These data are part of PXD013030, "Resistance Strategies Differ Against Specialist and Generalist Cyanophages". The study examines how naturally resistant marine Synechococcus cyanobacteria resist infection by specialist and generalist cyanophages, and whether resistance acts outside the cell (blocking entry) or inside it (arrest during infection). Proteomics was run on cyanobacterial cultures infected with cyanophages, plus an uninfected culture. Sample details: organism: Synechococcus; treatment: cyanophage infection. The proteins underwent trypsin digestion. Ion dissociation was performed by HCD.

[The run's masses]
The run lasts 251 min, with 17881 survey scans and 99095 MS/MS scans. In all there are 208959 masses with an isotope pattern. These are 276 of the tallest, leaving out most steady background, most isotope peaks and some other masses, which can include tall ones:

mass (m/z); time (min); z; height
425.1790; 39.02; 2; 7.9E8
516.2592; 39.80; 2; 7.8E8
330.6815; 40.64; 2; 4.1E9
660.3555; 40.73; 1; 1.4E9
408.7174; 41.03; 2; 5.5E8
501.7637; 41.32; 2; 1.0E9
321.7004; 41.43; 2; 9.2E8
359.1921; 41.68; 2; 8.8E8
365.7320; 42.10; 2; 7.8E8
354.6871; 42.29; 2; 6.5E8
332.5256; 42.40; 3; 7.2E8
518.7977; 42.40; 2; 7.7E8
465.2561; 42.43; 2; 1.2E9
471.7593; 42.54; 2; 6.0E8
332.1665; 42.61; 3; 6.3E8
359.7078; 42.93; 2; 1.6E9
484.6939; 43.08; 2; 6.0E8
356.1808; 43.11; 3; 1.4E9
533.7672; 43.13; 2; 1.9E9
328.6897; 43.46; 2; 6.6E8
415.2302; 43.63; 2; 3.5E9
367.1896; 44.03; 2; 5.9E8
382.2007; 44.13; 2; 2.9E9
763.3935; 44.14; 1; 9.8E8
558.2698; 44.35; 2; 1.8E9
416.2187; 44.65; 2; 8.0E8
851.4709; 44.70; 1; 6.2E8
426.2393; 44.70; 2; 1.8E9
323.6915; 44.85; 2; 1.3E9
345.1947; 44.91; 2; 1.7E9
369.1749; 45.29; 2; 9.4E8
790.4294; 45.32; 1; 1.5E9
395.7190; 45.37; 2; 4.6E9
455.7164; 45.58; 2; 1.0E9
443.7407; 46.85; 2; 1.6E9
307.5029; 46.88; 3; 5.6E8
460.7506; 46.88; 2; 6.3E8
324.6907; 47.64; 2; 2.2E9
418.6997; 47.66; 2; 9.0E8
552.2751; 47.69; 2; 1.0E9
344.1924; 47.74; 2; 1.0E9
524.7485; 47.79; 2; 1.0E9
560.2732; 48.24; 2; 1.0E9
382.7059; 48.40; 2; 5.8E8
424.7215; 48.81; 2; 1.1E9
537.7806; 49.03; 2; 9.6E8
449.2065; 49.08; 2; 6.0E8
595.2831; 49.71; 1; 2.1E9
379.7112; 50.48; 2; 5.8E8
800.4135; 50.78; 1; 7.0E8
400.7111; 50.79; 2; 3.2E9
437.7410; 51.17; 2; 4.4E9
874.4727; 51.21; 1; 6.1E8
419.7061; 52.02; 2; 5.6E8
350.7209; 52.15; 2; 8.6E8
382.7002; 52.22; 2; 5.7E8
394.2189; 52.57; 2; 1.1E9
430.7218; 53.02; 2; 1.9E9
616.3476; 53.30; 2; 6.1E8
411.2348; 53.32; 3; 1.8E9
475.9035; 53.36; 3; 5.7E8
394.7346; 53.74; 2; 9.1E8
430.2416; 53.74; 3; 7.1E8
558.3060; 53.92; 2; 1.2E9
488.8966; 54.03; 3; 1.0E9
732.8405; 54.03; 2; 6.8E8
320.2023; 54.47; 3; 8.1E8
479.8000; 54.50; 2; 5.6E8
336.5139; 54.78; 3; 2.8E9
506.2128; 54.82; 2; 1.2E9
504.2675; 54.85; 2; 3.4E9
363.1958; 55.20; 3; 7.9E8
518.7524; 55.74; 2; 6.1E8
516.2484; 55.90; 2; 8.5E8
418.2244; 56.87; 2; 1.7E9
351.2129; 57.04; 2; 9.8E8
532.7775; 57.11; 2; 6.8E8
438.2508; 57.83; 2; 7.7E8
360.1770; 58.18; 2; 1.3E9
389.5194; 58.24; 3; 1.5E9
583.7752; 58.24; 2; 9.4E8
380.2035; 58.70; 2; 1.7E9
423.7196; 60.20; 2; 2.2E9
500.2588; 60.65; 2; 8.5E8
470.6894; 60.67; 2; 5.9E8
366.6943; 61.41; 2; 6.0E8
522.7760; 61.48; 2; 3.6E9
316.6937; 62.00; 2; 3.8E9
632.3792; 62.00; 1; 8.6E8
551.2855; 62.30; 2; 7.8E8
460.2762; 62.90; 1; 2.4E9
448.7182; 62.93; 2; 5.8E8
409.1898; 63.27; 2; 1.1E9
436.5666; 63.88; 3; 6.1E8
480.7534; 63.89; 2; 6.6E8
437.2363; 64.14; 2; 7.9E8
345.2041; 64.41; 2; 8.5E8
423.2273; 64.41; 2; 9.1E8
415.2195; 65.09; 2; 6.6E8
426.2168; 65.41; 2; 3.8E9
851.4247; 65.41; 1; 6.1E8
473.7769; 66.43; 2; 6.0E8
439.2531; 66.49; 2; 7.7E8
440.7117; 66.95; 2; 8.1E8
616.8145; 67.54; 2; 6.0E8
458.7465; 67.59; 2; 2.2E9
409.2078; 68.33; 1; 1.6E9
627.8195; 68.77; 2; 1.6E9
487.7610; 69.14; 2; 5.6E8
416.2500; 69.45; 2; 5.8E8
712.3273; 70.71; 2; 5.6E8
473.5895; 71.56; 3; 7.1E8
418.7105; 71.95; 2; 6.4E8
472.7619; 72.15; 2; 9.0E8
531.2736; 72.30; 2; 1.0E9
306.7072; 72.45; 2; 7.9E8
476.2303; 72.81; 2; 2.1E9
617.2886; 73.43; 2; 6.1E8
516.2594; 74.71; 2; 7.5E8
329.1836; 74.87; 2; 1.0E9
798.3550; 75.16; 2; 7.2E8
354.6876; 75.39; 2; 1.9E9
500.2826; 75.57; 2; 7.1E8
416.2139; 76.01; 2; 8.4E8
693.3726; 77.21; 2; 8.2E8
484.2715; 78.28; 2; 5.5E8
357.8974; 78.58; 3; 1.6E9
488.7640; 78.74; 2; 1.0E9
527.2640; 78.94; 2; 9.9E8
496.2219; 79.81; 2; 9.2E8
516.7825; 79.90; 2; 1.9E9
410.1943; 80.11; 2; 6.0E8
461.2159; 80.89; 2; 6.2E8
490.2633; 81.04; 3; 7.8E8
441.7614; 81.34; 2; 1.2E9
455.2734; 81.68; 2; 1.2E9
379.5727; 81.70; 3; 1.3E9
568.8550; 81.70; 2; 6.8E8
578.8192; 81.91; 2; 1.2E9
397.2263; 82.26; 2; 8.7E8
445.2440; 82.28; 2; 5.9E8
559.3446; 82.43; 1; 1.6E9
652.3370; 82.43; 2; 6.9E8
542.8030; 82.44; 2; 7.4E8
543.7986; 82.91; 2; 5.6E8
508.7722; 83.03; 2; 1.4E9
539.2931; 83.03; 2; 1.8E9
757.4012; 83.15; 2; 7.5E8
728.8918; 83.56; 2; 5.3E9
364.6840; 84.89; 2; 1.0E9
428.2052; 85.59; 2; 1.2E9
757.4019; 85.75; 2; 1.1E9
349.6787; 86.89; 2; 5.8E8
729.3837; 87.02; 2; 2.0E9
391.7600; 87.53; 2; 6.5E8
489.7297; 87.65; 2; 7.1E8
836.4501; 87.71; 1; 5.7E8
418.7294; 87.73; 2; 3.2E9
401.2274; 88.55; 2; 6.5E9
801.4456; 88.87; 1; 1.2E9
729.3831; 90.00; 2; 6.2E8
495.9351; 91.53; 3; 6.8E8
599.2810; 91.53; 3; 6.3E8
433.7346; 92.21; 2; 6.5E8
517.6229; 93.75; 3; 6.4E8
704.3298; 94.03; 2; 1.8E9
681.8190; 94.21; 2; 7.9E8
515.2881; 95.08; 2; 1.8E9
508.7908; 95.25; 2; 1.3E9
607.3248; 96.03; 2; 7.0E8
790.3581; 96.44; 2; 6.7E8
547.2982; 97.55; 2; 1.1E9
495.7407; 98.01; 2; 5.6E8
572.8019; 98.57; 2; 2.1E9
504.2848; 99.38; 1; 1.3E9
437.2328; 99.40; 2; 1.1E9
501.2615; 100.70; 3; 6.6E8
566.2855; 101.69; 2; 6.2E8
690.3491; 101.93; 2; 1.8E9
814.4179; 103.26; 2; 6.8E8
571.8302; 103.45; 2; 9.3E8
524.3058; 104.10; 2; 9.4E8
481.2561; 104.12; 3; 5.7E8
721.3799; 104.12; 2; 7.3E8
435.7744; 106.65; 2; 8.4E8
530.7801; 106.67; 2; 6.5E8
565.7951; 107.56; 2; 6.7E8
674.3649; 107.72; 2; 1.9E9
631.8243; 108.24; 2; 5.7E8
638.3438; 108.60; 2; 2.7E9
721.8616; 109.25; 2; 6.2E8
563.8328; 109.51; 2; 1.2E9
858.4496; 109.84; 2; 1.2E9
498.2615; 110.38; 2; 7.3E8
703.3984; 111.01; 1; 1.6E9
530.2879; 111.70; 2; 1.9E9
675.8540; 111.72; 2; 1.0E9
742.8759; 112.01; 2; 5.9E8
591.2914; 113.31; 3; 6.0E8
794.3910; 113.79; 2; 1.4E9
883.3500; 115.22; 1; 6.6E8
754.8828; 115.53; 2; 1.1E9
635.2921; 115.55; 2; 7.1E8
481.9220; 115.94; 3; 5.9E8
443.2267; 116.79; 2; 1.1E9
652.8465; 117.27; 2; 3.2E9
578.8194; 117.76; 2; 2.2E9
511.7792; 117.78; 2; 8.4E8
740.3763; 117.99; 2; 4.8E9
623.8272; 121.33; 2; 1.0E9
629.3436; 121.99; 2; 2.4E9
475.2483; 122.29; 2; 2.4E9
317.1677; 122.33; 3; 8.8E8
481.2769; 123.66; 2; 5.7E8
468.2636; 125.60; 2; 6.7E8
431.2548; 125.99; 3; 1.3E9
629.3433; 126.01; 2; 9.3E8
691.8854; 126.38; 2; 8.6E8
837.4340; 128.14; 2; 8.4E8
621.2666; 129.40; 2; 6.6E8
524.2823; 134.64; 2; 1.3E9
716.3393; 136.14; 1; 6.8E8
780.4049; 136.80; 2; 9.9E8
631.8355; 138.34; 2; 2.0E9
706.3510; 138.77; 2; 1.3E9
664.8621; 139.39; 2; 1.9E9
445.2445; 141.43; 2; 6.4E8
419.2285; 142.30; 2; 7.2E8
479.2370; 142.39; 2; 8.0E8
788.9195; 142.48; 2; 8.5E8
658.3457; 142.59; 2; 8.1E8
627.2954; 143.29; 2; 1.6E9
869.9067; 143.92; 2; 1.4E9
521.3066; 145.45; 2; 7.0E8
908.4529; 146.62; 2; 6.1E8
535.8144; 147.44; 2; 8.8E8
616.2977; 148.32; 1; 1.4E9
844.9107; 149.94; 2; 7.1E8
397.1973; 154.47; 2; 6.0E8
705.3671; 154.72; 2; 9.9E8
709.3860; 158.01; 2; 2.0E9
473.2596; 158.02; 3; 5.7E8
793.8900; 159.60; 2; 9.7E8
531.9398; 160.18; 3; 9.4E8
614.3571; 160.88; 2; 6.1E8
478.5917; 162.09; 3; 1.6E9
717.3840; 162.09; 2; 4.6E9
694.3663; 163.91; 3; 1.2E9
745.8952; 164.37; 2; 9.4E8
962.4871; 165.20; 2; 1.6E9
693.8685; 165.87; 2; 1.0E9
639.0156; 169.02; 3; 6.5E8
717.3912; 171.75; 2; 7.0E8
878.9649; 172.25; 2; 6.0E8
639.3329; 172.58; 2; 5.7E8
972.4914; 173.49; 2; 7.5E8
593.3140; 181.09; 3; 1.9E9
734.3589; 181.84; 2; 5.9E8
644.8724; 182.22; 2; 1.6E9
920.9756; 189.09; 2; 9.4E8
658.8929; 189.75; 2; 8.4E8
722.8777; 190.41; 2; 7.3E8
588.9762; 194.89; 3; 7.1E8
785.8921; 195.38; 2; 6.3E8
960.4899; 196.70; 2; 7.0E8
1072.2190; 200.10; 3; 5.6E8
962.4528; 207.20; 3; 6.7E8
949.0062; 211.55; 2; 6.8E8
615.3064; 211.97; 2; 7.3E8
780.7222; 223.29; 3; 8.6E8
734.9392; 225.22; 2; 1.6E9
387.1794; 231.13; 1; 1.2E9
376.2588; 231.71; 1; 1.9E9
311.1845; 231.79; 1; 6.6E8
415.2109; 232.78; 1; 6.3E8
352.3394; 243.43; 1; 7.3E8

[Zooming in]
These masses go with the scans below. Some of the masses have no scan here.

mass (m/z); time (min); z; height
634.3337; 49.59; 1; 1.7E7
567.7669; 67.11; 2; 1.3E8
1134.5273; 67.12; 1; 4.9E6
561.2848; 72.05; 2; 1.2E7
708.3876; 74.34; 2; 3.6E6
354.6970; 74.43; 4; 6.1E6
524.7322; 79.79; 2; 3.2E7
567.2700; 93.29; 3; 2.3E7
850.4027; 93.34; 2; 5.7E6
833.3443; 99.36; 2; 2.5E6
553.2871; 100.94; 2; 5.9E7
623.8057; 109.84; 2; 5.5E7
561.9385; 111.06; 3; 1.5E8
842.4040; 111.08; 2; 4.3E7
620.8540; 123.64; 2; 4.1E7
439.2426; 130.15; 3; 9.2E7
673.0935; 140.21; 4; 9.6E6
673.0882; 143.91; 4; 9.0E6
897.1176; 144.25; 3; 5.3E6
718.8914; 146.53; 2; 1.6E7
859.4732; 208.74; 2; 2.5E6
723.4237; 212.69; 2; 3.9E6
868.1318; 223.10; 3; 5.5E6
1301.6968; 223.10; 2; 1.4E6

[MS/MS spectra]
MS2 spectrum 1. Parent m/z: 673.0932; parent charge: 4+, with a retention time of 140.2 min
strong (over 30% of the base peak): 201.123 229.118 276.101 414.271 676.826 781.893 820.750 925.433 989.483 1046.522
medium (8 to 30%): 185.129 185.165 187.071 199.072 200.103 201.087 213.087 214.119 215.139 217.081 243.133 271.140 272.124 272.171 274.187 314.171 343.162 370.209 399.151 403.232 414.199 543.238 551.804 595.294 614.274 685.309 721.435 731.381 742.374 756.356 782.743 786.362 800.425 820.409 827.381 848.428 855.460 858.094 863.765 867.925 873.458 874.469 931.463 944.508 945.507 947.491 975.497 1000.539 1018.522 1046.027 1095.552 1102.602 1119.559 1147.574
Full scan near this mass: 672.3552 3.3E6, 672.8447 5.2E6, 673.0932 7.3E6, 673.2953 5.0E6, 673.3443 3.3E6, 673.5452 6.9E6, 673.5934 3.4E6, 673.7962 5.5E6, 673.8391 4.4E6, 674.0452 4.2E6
Peptide: VENGVVIKDGDPIYLSADREDEVR selected as M+1
Estimated confidence: almost certain, 98%
Ions assigned: 274.19 y2+; 403.23 y3+; 595.29 y10++; 676.83 y11++; 781.89 y13++; 867.93 y15++; 925.43 y16++; 1046.03 y18++; 1095.55 y19++; 782.74 y21+++; 820.75 y22+++; 863.77 y23+++; 229.12 b2+; 343.16 b3+; 201.12 a2+; 271.14 int. NGV; 370.21 int. NGVV; 1046.52 y18++ 13C

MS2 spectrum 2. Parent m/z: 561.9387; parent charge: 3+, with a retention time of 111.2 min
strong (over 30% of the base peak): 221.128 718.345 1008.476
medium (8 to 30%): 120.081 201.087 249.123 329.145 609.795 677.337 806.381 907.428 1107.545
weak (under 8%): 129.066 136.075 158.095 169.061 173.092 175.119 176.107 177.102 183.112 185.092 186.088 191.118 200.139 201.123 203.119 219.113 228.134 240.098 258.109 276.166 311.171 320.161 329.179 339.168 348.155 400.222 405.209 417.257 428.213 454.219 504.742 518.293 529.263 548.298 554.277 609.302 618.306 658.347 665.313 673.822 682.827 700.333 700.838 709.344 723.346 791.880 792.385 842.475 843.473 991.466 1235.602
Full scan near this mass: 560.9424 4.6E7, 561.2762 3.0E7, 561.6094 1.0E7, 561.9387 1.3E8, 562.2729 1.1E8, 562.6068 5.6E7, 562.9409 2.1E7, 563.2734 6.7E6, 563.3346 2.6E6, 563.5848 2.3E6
Peptide: TFAEQVTTEEMNKR
Estimated confidence: almost certain, 99%
Ions assigned: 175.12 y1+; 417.26 y3+; 548.30 y4+; 677.34 y5+; 806.38 y6+; 907.43 y7+; 454.22 y7++; 1008.48 y8+; 504.74 y8++; 1107.55 y9+; 554.28 y9++; 1235.60 y10+; 618.31 y10++; 682.83 y11++; 718.35 y12++; 791.88 y13++; 249.12 b2+; 320.16 b3+; 158.10 y1-NH3+; 609.30 y10-H2O++; 609.80 y10-NH3++; 673.82 y11-H2O++; 709.34 y12-H2O++; 221.13 a2+; 173.09 int. AE-CO; 183.11 int. VT-H2O; 191.12 int. FA-CO; 200.14 int. QV-CO; 201.09 int. AE; 201.12 int. VT; 219.11 int. FA; 228.13 int. QV; 240.10 int. EQ-H2O; 258.11 int. EQ; 311.17 int. QVT-H2O; 329.15 int. AEQ; 329.18 int. QVT; 348.16 int. FAE; 428.21 int. AEQV; 120.08 Imm-F; 792.39 y13++ 13C

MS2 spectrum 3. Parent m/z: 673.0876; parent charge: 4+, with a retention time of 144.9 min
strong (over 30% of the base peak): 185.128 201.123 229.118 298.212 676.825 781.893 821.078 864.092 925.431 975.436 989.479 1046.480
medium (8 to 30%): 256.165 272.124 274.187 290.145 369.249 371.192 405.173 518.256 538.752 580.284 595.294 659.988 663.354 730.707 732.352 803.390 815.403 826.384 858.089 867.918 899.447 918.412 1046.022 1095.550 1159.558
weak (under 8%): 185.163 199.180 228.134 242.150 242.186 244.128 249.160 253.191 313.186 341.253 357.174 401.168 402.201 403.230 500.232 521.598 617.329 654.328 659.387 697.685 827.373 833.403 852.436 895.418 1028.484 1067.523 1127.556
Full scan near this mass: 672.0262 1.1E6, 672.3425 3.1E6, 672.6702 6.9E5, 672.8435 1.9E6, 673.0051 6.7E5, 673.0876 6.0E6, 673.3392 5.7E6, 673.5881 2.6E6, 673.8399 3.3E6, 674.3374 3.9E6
Peptide: VEN(+0.98)GVVIKDGDPIYLSADREDEVR
Estimated confidence: highly likely, 95%
Ions assigned: 274.19 y2+; 403.23 y3+; 518.26 y4+; 402.20 y6++; 538.75 y9++; 595.29 y10++; 676.83 y11++; 781.89 y13++; 521.60 y13+++; 867.92 y15++; 925.43 y16++; 659.99 y17+++; 1046.02 y18++; 697.69 y18+++; 1095.55 y19++; 730.71 y19+++; 821.08 y22+++; 864.09 y23+++; 229.12 b2+; 401.17 b4+; 500.23 b5+; 1127.56 b11+; 201.12 a2+; 242.19 int. IK; 244.13 int. KD; 256.17 int. GVV; 272.12 int. N(+0.98)GV; 341.25 int. VIK; 369.25 int. GVVI; 371.19 int. N(+0.98)GVV

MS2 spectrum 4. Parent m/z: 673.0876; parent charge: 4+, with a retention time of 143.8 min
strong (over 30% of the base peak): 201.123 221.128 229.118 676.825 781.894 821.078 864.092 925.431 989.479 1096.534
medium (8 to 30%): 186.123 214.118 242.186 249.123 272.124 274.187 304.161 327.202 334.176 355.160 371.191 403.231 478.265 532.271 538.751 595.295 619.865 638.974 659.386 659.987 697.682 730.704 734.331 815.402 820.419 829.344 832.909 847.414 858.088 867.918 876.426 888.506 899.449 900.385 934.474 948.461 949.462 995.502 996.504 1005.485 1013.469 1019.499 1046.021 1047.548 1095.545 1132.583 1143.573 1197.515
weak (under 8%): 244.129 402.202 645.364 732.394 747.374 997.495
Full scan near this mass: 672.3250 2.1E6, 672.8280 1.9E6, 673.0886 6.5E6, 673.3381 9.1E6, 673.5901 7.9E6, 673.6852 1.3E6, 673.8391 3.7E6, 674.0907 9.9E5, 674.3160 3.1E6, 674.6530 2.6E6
The same precursor as scan 3. The peaks in common include that scan's y16++, y17+++, y18++, y18+++, y19++, y19+++, y22+++ and y23+++.
Peptide: VEN(+0.98)GVVIKDGDPIYLSADREDEVR
Estimated confidence: highly likely, 95%
Ions assigned: 274.19 y2+; 403.23 y3+; 402.20 y6++; 538.75 y9++; 595.30 y10++; 676.83 y11++; 781.89 y13++; 867.92 y15++; 925.43 y16++; 659.99 y17+++; 1046.02 y18++; 697.68 y18+++; 1095.55 y19++; 730.70 y19+++; 821.08 y22+++; 864.09 y23+++; 229.12 b2+; 995.50 b10-NH3+; 201.12 a2+; 242.19 int. IK; 244.13 int. KD; 272.12 int. N(+0.98)GV; 371.19 int. N(+0.98)GVV; 645.36 int. PIYLSA

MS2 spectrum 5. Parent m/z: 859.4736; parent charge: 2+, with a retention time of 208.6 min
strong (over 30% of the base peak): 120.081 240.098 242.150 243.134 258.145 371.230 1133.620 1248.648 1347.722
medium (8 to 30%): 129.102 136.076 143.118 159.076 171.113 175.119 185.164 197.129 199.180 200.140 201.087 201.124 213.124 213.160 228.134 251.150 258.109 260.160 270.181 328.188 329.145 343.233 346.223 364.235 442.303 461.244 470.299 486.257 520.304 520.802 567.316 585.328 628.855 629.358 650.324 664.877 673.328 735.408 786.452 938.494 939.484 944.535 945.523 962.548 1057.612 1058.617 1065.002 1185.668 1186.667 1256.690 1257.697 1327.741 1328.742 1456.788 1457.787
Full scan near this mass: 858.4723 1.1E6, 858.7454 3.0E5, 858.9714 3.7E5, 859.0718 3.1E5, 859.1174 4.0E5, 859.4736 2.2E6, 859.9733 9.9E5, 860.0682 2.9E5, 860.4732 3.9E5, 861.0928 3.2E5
Peptide: TGVLVDPSTLFDVQVK
Estimated confidence: highly likely, 90%
Ions assigned: 735.41 y6+; 1133.62 y10+; 567.32 y10++; 1248.65 y11+; 1347.72 y12+; 159.08 b2+; 258.15 b3+; 371.23 b4+; 470.30 b5+; 585.33 b6+; 129.10 y1-H2O+; 343.23 a4+; 442.30 a5+; 270.18 int. GVL; 328.19 int. LVD; 120.08 Imm-F

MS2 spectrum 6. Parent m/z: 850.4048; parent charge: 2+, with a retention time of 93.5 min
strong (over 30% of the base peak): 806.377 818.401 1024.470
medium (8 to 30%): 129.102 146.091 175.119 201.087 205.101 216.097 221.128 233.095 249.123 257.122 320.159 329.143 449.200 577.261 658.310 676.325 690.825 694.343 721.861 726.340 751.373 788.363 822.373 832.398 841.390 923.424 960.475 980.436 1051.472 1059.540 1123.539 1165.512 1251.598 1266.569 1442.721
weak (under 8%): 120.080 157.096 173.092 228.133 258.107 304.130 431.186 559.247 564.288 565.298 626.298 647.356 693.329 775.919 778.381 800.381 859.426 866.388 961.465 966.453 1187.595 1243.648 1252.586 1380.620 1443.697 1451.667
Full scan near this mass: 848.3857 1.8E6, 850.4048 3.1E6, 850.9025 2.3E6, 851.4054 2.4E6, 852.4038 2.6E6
Against scan 2, the neutral mass is about 16.00 Da heavier. The peaks in common include scan 2's b2+, b3+ and y1+. Moved by the same mass: scan 2's y4+ to 564.29, y5+ to 693.33, y6+ to 822.37, y7+ to 923.42, y8+ to 1024.47.
Peptide: TFAEQVTTEEM(+15.99)NKR
Estimated confidence: almost certain, 99%
Ions assigned: 175.12 y1+; 564.29 y4+; 693.33 y5+; 822.37 y6+; 923.42 y7+; 1024.47 y8+; 1123.54 y9+; 1251.60 y10+; 626.30 y10++; 1380.62 y11+; 690.83 y11++; 1451.67 y12+; 726.34 y12++; 249.12 b2+; 320.16 b3+; 449.20 b4+; 577.26 b5+; 676.33 b6+; 859.43 y7-CH4SO+; 960.48 y8-CH4SO+; 1059.54 y9-CH4SO+; 1187.60 y10-CH4SO+; 694.34 y12-CH4SO++; 431.19 b4-H2O+; 559.25 b5-H2O+; 658.31 b6-H2O+; 221.13 a2+; 818.40 precursor-CH4SO++; 841.39 precursor-H2O++; 173.09 int. AE-CO; 201.09 int. AE; 228.13 int. QV; 258.11 int. EQ; 329.14 int. AEQ; 120.08 Imm-F

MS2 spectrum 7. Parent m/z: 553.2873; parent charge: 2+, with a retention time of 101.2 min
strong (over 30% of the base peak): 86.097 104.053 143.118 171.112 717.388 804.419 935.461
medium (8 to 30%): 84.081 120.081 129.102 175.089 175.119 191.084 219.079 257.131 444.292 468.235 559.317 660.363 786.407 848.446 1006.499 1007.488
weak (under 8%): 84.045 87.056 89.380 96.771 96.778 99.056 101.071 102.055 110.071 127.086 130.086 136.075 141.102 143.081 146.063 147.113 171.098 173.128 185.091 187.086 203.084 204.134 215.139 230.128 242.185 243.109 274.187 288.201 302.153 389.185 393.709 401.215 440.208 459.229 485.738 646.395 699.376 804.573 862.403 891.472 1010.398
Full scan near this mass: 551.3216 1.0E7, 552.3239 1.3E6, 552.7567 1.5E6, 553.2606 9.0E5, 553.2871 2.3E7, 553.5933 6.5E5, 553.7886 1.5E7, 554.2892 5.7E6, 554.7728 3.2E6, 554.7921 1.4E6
Peptide: VAMSGTDGLVR
Estimated confidence: almost certain, 99%
Ions assigned: 175.12 y1+; 274.19 y2+; 444.29 y4+; 559.32 y5+; 660.36 y6+; 717.39 y7+; 804.42 y8+; 935.46 y9+; 468.24 y9++; 1006.50 y10+; 171.11 b2+; 302.15 b3+; 389.19 b4+; 699.38 y7-H2O+; 786.41 y8-H2O+; 393.71 y8-H2O++; 459.23 y9-H2O++; 143.12 a2+; 175.09 int. AM-CO; 191.08 int. MS-CO; 203.08 int. AM; 219.08 int. MS; 86.10 Imm-L/I; 104.05 Imm-M

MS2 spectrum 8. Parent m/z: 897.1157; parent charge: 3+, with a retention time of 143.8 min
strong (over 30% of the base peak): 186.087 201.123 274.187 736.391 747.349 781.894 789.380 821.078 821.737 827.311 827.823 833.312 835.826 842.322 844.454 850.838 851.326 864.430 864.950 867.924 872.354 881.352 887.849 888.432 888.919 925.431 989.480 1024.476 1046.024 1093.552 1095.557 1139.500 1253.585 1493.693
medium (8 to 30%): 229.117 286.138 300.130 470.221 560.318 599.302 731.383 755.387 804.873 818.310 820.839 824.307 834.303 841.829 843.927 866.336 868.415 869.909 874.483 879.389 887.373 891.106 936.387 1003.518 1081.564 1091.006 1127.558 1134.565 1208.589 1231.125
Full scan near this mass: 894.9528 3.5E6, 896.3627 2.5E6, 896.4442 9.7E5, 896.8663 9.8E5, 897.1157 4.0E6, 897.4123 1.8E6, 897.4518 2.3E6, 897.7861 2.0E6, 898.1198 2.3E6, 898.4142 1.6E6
The same neutral mass as scan 3, at another charge. Shared peaks include scan 3's b11+, y2+, y13++, y15++, y16++, y18++, y19++ and y22+++.
Peptide: VEN(+0.98)GVVIKDGDPIYLSADREDEVR
Estimated confidence: highly likely, 85%
Competing matches: none of these (less likely, 15%)
Ions assigned: 274.19 y2+; 989.48 y8+; 781.89 y13++; 867.92 y15++; 925.43 y16++; 1046.02 y18++; 1095.56 y19++; 1231.13 y22++; 821.08 y22+++; 229.12 b2+; 599.30 b6+; 1127.56 b11+; 1208.59 b22++; 201.12 a2+; 891.11 precursor-H2O+++

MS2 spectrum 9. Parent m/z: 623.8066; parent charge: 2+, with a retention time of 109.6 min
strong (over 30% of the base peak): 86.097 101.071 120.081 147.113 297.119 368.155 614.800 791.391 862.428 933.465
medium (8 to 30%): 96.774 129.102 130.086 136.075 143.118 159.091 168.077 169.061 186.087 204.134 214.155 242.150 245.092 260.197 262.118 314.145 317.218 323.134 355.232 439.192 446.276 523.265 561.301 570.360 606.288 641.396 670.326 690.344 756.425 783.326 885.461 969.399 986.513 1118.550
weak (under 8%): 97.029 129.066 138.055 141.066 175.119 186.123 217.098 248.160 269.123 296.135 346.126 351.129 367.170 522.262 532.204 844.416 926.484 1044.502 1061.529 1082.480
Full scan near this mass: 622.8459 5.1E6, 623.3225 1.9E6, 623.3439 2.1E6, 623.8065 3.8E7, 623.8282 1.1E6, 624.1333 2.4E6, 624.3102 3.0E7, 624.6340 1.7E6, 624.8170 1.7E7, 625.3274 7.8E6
Peptide: QGQAATEDWIK
Estimated confidence: almost certain, 99%
Ions assigned: 147.11 y1+; 260.20 y2+; 446.28 y3+; 561.30 y4+; 690.34 y5+; 791.39 y6+; 862.43 y7+; 933.47 y8+; 1061.53 y9+; 1118.55 y10+; 186.09 b2+; 314.15 b3+; 129.10 y1-H2O+; 130.09 y1-NH3+; 844.42 y7-H2O+; 1044.50 y9-NH3+; 522.26 y9-H2O++; 168.08 b2-H2O+; 169.06 b2-NH3+; 296.14 b3-H2O+; 297.12 b3-NH3+; 367.17 b4-H2O+; 368.16 b4-NH3+; 439.19 b5-NH3+; 783.33 b8-H2O+; 969.40 b9-H2O+; 1082.48 b10-H2O+; 101.07 a1+; 614.80 precursor-H2O++; 346.13 int. TED; 532.20 int. TEDW; 86.10 Imm-L/I; 159.09 Imm-W

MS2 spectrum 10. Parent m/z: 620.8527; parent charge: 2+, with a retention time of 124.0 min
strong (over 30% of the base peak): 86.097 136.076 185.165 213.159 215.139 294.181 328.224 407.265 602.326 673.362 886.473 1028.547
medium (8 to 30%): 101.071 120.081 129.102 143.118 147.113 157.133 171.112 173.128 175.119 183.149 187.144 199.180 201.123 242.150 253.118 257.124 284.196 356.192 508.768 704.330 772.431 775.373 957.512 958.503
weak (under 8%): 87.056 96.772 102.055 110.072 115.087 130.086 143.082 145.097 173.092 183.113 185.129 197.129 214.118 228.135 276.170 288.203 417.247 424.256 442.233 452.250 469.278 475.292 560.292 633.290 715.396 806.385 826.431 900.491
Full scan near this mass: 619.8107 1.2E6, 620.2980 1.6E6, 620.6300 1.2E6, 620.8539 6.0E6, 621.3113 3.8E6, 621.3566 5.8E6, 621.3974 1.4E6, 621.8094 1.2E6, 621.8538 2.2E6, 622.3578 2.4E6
Peptide: LVAGQGLQGELR
Estimated confidence: about even, 50%
Competing matches: LVGAQGLQGELR (less likely, 25%); none of these (less likely, 25%)
Two adjacent residues could be the other way round.
Ions assigned for the first candidate: 175.12 y1+; 288.20 y2+; 417.25 y3+; 602.33 y5+; 772.43 y7+; 900.49 y8+; 957.51 y9+; 1028.55 y10+; 213.16 b2+; 284.20 b3+; 469.28 b5+; 442.23 y8-NH3++; 452.25 b5-NH3+; 185.17 a2+; 228.14 int. VAG; 257.12 int. AGQ; 356.19 int. VAGQ; 86.10 Imm-L/I; 101.07 Imm-Q; 102.06 Imm-E

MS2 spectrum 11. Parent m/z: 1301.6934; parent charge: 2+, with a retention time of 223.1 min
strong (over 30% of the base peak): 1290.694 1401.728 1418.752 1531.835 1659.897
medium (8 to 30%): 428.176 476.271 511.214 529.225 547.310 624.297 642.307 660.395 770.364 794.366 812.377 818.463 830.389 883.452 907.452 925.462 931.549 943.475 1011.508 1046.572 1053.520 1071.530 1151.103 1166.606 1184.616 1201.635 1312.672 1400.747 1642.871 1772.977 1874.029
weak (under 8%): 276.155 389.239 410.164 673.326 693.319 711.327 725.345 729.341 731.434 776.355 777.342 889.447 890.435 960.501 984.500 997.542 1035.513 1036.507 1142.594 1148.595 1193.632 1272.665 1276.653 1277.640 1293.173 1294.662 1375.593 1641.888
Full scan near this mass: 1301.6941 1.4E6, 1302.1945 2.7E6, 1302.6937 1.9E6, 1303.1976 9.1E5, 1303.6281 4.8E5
Peptide: LSTPDSQTIQIQPFDISALASIEK
Estimated confidence: highly likely, 90%
Ions assigned: 276.16 y2+; 389.24 y3+; 476.27 y4+; 547.31 y5+; 660.40 y6+; 731.43 y7+; 818.46 y8+; 931.55 y9+; 1046.57 y10+; 1193.63 y11+; 1290.69 y12+; 1418.75 y13+; 1531.84 y14+; 1659.90 y15+; 1772.98 y16+; 1874.03 y17+; 1151.10 y21++; 1201.64 y22++; 729.34 b7+; 830.39 b8+; 943.48 b9+; 1071.53 b10+; 1184.62 b11+; 1312.67 b12+; 1400.75 y13-H2O+; 1401.73 y13-NH3+; 1641.89 y15-H2O+; 1642.87 y15-NH3+; 1142.59 y21-NH3++; 711.33 b7-H2O+; 812.38 b8-H2O+; 925.46 b9-H2O+; 1053.52 b10-H2O+; 1166.61 b11-H2O+; 1294.66 b12-H2O+; 1293.17 precursor-NH3++; 428.18 int. PDSQ; 529.23 int. PDSQT; 642.31 int. PDSQTI

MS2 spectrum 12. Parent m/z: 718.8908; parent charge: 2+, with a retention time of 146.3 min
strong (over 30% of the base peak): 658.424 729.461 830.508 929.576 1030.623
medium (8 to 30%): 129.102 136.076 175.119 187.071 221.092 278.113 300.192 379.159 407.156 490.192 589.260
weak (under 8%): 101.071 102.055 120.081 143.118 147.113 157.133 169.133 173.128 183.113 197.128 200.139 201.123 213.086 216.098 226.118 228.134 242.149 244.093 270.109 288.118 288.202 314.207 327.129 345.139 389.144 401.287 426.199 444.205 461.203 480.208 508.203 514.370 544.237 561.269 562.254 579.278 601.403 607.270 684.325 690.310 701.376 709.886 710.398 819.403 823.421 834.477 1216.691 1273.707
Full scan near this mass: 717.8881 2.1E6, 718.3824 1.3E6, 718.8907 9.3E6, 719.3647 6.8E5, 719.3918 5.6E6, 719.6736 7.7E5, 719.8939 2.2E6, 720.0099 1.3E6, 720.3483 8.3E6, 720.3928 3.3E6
Peptide: YGGETVTAGSILIR
Estimated confidence: almost certain, 99%
Ions assigned: 175.12 y1+; 288.20 y2+; 401.29 y3+; 514.37 y4+; 601.40 y5+; 658.42 y6+; 729.46 y7+; 830.51 y8+; 929.58 y9+; 1030.62 y10+; 1216.69 y12+; 1273.71 y13+; 221.09 b2+; 278.11 b3+; 407.16 b4+; 508.20 b5+; 607.27 b6+; 389.14 b4-H2O+; 490.19 b5-H2O+; 589.26 b6-H2O+; 690.31 b7-H2O+; 379.16 a4+; 480.21 a5+; 579.28 a6+; 709.89 precursor-H2O++; 173.13 int. TV-CO; 183.11 int. TV-H2O; 187.07 int. GE; 201.12 int. TV; 216.10 int. AGS; 244.09 int. GGE; 270.11 int. GET-H2O; 288.12 int. GET; 314.21 int. SIL; 345.14 int. GGET; 102.06 Imm-E; 136.08 Imm-Y

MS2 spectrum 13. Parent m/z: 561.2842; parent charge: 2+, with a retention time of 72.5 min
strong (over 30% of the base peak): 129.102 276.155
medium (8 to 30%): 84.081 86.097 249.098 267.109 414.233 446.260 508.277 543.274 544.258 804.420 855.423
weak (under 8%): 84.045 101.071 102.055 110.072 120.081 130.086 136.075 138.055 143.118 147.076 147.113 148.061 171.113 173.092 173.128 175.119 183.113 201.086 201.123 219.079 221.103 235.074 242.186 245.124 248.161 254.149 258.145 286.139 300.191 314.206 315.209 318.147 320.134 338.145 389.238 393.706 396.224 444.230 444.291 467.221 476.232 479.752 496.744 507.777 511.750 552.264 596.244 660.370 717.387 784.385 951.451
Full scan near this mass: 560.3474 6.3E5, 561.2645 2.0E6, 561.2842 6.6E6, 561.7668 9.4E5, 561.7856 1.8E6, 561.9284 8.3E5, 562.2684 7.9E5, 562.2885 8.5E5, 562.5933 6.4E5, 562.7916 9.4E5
Relative to scan 7, the neutral mass is about 15.99 Da heavier. The peaks in common include that scan's b2+, y1+, y4+, y6+, y7+ and y8+. Moved by the same mass, divided by the ion's charge: scan 7's b3+ to 318.15, y9+ to 951.45, y9++ to 476.23.
Peptide: VAM(+15.99)SGTDGLVR
Estimated confidence: almost certain, 99%
Ions assigned: 175.12 y1+; 444.29 y4+; 660.37 y6+; 717.39 y7+; 804.42 y8+; 951.45 y9+; 476.23 y9++; 511.75 y10++; 171.11 b2+; 318.15 b3+; 393.71 y8-H2O++; 444.23 y9-CH4SO++; 479.75 y10-CH4SO++; 254.15 b3-CH4SO+; 784.39 b9-CH4SO+; 143.12 a2+; 86.10 Imm-L/I

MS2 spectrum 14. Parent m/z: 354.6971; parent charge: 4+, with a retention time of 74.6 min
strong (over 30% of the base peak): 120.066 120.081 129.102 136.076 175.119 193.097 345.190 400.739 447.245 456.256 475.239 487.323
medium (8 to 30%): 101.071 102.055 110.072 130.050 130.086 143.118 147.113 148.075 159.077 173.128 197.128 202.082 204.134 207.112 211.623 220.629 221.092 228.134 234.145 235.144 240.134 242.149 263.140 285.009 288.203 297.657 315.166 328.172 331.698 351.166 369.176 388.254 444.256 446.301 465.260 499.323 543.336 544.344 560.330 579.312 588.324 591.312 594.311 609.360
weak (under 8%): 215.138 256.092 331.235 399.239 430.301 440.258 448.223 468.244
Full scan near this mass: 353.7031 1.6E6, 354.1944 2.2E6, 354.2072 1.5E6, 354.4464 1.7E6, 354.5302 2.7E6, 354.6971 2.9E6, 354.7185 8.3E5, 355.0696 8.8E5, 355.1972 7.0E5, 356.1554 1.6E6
Peptide: EKEVELRDQIR selected as M+1
Estimated confidence: almost certain, 99%
Ions assigned: 175.12 y1+; 288.20 y2+; 400.74 y6++; 465.26 y7++; 579.31 y9++; 399.24 y3-NH3+; 456.26 y7-H2O++; 240.13 b2-H2O+; 369.18 b3-H2O+; 468.24 b4-H2O+; 102.06 a1+; 101.07 Imm-Q

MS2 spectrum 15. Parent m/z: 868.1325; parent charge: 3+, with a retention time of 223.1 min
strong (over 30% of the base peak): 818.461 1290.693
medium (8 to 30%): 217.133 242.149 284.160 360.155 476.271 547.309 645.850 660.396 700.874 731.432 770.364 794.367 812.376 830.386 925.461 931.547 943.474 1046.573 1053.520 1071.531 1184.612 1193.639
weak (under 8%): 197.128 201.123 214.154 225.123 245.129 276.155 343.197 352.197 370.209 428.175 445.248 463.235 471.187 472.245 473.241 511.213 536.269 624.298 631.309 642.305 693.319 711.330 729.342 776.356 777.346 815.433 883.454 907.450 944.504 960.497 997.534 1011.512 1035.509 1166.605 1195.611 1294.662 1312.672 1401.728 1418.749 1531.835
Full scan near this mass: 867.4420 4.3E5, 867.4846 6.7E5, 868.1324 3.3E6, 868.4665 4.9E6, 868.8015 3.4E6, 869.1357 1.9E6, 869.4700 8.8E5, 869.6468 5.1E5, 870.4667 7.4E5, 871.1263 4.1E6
Same neutral mass as scan 11, at another charge and at about the same time. Shared peaks include scan 11's y7+, y8+, y9+, y10+, y11+, y12+, y13+ and y14+.
Peptide: LSTPDSQTIQIQPFDISALASIEK
Estimated confidence: highly likely, 90%
Ions assigned: 276.16 y2+; 476.27 y4+; 547.31 y5+; 660.40 y6+; 731.43 y7+; 818.46 y8+; 931.55 y9+; 1046.57 y10+; 1193.64 y11+; 1290.69 y12+; 645.85 y12++; 1418.75 y13+; 1531.84 y14+; 201.12 b2+; 729.34 b7+; 830.39 b8+; 943.47 b9+; 1071.53 b10+; 1184.61 b11+; 1312.67 b12+; 1401.73 y13-NH3+; 700.87 y13-H2O++; 284.16 b3-H2O+; 711.33 b7-H2O+; 812.38 b8-H2O+; 925.46 b9-H2O+; 1053.52 b10-H2O+; 1166.61 b11-H2O+; 1294.66 b12-H2O+; 214.15 int. IQ-CO; 217.13 int. PF-CO; 242.15 int. IQ; 245.13 int. PF; 343.20 int. QTI; 360.16 int. PFD; 370.21 int. QIQ; 428.18 int. PDSQ; 473.24 int. PFDI; 631.31 int. PFDISA; 642.31 int. PDSQTI

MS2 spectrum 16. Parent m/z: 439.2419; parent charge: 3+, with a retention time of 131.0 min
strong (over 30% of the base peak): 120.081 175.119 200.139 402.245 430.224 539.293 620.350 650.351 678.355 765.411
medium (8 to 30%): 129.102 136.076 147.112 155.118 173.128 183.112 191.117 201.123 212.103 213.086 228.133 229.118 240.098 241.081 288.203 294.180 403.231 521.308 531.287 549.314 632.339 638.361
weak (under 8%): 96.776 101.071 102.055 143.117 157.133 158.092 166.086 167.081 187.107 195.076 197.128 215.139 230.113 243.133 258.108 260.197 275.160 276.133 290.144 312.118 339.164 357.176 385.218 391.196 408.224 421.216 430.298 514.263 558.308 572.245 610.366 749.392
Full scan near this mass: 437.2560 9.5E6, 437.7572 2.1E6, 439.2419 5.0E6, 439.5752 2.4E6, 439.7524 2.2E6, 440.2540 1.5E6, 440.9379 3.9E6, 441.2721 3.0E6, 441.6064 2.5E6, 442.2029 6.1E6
Peptide: RAPDVVFQLDR
Estimated confidence: almost certain, 99%
Ions assigned: 175.12 y1+; 290.14 y2+; 403.23 y3+; 531.29 y4+; 678.36 y5+; 539.29 b5+; 638.36 b6+; 158.09 y1-NH3+; 385.22 y3-H2O+; 514.26 y4-NH3+; 212.10 b4-NH3++; 620.35 b6-H2O+; 610.37 a6+; 357.18 int. QLD; 101.07 Imm-Q; 120.08 Imm-F

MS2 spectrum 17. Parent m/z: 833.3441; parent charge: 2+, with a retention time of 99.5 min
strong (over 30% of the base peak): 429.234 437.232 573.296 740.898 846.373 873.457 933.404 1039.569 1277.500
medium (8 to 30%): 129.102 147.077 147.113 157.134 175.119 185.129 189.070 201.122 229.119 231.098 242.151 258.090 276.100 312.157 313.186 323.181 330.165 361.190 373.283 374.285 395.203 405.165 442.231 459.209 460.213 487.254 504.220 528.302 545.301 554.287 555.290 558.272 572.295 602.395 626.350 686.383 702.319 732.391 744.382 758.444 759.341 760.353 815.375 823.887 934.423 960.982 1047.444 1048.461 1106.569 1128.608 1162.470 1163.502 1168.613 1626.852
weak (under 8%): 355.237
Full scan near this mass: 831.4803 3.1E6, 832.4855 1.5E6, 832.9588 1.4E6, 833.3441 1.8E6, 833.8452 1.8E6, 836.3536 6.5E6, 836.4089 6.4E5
Peptide: MGSIDDNSSGGSYGYR
Estimated confidence: almost certain, 99%
Ions assigned: 175.12 y1+; 395.20 y3+; 558.27 y4+; 702.32 y6+; 759.34 y7+; 846.37 y8+; 933.40 y9+; 1047.44 y10+; 1162.47 y11+; 1277.50 y12+; 189.07 b2+; 276.10 b3+; 258.09 b3-H2O+

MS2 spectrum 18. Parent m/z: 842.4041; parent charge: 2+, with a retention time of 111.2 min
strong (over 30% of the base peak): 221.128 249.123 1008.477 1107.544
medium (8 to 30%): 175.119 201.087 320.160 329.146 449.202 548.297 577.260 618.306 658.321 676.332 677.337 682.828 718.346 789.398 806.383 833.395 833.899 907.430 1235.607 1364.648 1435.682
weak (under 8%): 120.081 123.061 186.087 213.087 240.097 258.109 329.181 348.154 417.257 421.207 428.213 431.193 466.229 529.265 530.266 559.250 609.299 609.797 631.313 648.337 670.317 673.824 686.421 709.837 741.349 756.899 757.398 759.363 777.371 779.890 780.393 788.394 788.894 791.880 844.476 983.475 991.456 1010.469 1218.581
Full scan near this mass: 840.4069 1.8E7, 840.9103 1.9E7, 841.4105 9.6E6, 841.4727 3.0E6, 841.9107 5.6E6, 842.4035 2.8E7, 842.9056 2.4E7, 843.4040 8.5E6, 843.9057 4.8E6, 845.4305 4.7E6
Same neutral mass as scan 2, in a different charge state and at about the same time. Recurring here: that scan's y7+, y8+, y9+, y10+, y10++, y11++, y12++ and y13++.
Peptide: TFAEQVTTEEMNKR
Estimated confidence: almost certain, 99%
Ions assigned: 175.12 y1+; 417.26 y3+; 548.30 y4+; 677.34 y5+; 806.38 y6+; 907.43 y7+; 1008.48 y8+; 1107.54 y9+; 1235.61 y10+; 618.31 y10++; 1364.65 y11+; 682.83 y11++; 1435.68 y12+; 718.35 y12++; 791.88 y13++; 249.12 b2+; 320.16 b3+; 449.20 b4+; 577.26 b5+; 676.33 b6+; 777.37 b7+; 991.46 y8-NH3+; 1218.58 y10-NH3+; 609.30 y10-H2O++; 609.80 y10-NH3++; 673.82 y11-H2O++; 709.84 y12-NH3++; 431.19 b4-H2O+; 559.25 b5-H2O+; 658.32 b6-H2O+; 759.36 b7-H2O+; 221.13 a2+; 421.21 a4+; 648.34 a6+; 833.40 precursor-H2O++; 201.09 int. AE; 240.10 int. EQ-H2O; 258.11 int. EQ; 329.15 int. AEQ; 329.18 int. QVT; 348.15 int. FAE; 428.21 int. AEQV; 120.08 Imm-F; 833.90 precursor-H2O++ 13C

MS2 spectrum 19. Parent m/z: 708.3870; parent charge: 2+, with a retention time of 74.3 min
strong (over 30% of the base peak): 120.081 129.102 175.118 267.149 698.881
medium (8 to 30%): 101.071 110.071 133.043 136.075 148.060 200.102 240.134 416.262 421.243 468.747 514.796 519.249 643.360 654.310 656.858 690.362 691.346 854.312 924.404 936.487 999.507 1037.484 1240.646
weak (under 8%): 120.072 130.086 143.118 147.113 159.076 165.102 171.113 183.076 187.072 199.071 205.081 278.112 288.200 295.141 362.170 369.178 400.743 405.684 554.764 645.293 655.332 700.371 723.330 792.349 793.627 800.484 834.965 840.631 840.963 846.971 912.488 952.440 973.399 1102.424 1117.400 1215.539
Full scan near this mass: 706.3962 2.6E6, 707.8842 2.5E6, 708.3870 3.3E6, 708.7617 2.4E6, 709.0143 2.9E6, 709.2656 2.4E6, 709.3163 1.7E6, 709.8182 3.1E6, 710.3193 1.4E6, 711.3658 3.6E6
Peptide: EKEVELRDQIR selected as M+1
Estimated confidence: almost certain, 99%
Ions assigned: 175.12 y1+; 288.20 y2+; 416.26 y3+; 800.48 y6+; 400.74 y6++; 514.80 y8++; 643.36 y10++; 999.51 b8+; 1240.65 b10+; 912.49 y7-NH3+; 240.13 b2-H2O+; 369.18 b3-H2O+; 698.88 precursor-H2O++; 101.07 Imm-Q

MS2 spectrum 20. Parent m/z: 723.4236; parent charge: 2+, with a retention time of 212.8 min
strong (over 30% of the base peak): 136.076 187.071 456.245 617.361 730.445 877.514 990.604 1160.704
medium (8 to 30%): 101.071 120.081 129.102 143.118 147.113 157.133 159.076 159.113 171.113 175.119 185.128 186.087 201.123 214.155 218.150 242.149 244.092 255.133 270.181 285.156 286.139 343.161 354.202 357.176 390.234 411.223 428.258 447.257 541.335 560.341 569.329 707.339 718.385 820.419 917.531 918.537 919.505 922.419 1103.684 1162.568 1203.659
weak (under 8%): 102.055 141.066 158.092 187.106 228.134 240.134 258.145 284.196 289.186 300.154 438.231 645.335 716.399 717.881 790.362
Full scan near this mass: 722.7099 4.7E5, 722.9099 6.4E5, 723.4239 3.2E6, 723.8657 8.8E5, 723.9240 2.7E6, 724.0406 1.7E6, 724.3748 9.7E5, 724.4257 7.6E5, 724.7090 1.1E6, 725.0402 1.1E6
Peptide: GEVGLIFLGLGTAAK
Estimated confidence: almost certain, 99%
Ions assigned: 147.11 y1+; 218.15 y2+; 289.19 y3+; 390.23 y4+; 447.26 y5+; 560.34 y6+; 617.36 y7+; 730.45 y8+; 877.51 y9+; 990.60 y10+; 1103.68 y11+; 1160.70 y12+; 187.07 b2+; 286.14 b3+; 343.16 b4+; 456.25 b5+; 569.33 b6+; 716.40 b7+; 129.10 y1-H2O+; 201.12 y2-NH3+; 438.23 b5-H2O+; 159.08 a2+; 258.15 a3+; 541.34 a6+; 143.12 int. GL-CO; 171.11 int. GL; 228.13 int. GLG; 270.18 int. VGL; 284.20 int. GLI; 102.06 Imm-E; 120.08 Imm-F

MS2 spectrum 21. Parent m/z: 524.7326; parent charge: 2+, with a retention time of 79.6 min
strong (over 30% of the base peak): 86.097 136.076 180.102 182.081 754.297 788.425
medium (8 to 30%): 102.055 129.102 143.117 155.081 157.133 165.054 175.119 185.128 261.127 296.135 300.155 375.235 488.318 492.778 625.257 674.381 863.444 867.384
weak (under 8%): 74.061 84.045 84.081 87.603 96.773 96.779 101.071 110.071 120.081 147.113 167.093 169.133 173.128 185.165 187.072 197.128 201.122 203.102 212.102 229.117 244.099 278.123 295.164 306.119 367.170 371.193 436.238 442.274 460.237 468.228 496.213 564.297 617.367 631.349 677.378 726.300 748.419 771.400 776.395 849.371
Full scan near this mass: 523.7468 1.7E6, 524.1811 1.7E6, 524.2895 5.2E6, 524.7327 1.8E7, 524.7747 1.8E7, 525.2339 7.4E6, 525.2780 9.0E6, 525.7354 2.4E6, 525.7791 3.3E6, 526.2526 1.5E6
Peptide: TH(+57.02)AEEELY
Estimated confidence: about even, 60%
Competing matches: (+57.02)-THAEEELY (less likely, 15%); none of these (less likely, 25%)
The peaks do not settle the modification site.
Ions assigned for the first candidate: 182.08 y1+; 295.16 y2+; 296.14 b2+; 367.17 b3+; 496.21 b4+; 625.26 b5+; 754.30 b6+; 867.38 b7+; 278.12 b2-H2O+; 849.37 b7-H2O+; 74.06 a1+; 726.30 a6+; 84.05 Imm-E-H2O; 86.10 Imm-L/I; 102.06 Imm-E; 110.07 Imm-H; 136.08 Imm-Y

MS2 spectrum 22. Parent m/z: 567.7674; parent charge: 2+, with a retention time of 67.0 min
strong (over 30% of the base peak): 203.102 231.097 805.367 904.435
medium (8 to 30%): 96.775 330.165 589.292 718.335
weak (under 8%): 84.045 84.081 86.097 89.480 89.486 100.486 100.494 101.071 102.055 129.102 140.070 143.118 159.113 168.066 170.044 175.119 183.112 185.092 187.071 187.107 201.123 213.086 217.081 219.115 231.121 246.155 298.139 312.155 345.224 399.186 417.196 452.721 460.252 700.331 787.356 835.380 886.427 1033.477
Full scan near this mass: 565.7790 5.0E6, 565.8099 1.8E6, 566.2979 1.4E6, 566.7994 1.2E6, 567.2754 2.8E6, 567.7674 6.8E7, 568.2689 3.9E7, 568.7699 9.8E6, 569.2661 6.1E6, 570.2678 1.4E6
Peptide: TEVSEEDVAR
Estimated confidence: almost certain, 99%
Ions assigned: 175.12 y1+; 246.16 y2+; 345.22 y3+; 460.25 y4+; 589.29 y5+; 718.34 y6+; 805.37 y7+; 904.44 y8+; 452.72 y8++; 1033.48 y9+; 231.10 b2+; 330.17 b3+; 417.20 b4+; 700.33 y6-H2O+; 787.36 y7-H2O+; 886.43 y8-H2O+; 213.09 b2-H2O+; 312.16 b3-H2O+; 399.19 b4-H2O+; 203.10 a2+; 159.11 int. VS-CO; 187.11 int. VS; 217.08 int. SE; 84.05 Imm-E-H2O; 102.06 Imm-E

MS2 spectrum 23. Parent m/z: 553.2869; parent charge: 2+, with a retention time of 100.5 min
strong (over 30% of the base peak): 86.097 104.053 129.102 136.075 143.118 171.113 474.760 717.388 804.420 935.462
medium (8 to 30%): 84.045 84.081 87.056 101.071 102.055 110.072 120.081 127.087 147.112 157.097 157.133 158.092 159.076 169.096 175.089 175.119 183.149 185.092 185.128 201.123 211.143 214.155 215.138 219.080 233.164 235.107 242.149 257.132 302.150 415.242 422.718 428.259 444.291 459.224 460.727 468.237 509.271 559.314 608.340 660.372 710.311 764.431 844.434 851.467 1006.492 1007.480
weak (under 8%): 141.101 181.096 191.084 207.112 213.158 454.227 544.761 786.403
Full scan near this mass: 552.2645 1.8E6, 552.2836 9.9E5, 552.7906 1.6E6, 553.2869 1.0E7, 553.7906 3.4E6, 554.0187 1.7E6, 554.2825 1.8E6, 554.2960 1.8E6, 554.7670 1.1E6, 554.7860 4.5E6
Same precursor as scan 7. Shared peaks include scan 7's y4+, y5+, y6+, y7+, y8+, y9+, y9++ and y10+.
Peptide: VAMSGTDGLVR
Estimated confidence: almost certain, 99%
Ions assigned: 175.12 y1+; 444.29 y4+; 559.31 y5+; 660.37 y6+; 717.39 y7+; 804.42 y8+; 935.46 y9+; 468.24 y9++; 1006.49 y10+; 171.11 b2+; 302.15 b3+; 158.09 y1-NH3+; 786.40 y8-H2O+; 459.22 y9-H2O++; 143.12 a2+; 159.08 int. GT; 191.08 int. MS-CO; 213.16 int. LV; 219.08 int. MS; 86.10 Imm-L/I; 104.05 Imm-M

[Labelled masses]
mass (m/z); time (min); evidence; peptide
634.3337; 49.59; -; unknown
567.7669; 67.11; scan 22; TEVSEEDVAR
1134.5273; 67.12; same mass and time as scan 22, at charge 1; TEVSEEDVAR
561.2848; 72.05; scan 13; VAM(+15.99)SGTDGLVR
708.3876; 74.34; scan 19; EKEVELRDQIR selected as M+1
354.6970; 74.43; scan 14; EKEVELRDQIR selected as M+1
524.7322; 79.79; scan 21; TH(+57.02)AEEELY (uncertain)
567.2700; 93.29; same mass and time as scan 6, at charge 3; TFAEQVTTEEM(+15.99)NKR
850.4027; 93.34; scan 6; TFAEQVTTEEM(+15.99)NKR
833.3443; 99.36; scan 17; MGSIDDNSSGGSYGYR
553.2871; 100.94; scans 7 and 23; VAMSGTDGLVR
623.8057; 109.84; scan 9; QGQAATEDWIK
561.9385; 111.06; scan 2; TFAEQVTTEEMNKR
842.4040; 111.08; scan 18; TFAEQVTTEEMNKR
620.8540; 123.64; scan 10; LVAGQGLQGELR (only a guess)
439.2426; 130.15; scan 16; RAPDVVFQLDR
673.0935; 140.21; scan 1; VENGVVIKDGDPIYLSADREDEVR selected as M+1
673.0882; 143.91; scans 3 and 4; VEN(+0.98)GVVIKDGDPIYLSADREDEVR
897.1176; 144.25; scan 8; VEN(+0.98)GVVIKDGDPIYLSADREDEVR
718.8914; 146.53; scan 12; YGGETVTAGSILIR
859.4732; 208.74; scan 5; TGVLVDPSTLFDVQVK
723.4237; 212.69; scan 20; GEVGLIFLGLGTAAK
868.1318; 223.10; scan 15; LSTPDSQTIQIQPFDISALASIEK
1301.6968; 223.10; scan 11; LSTPDSQTIQIQPFDISALASIEK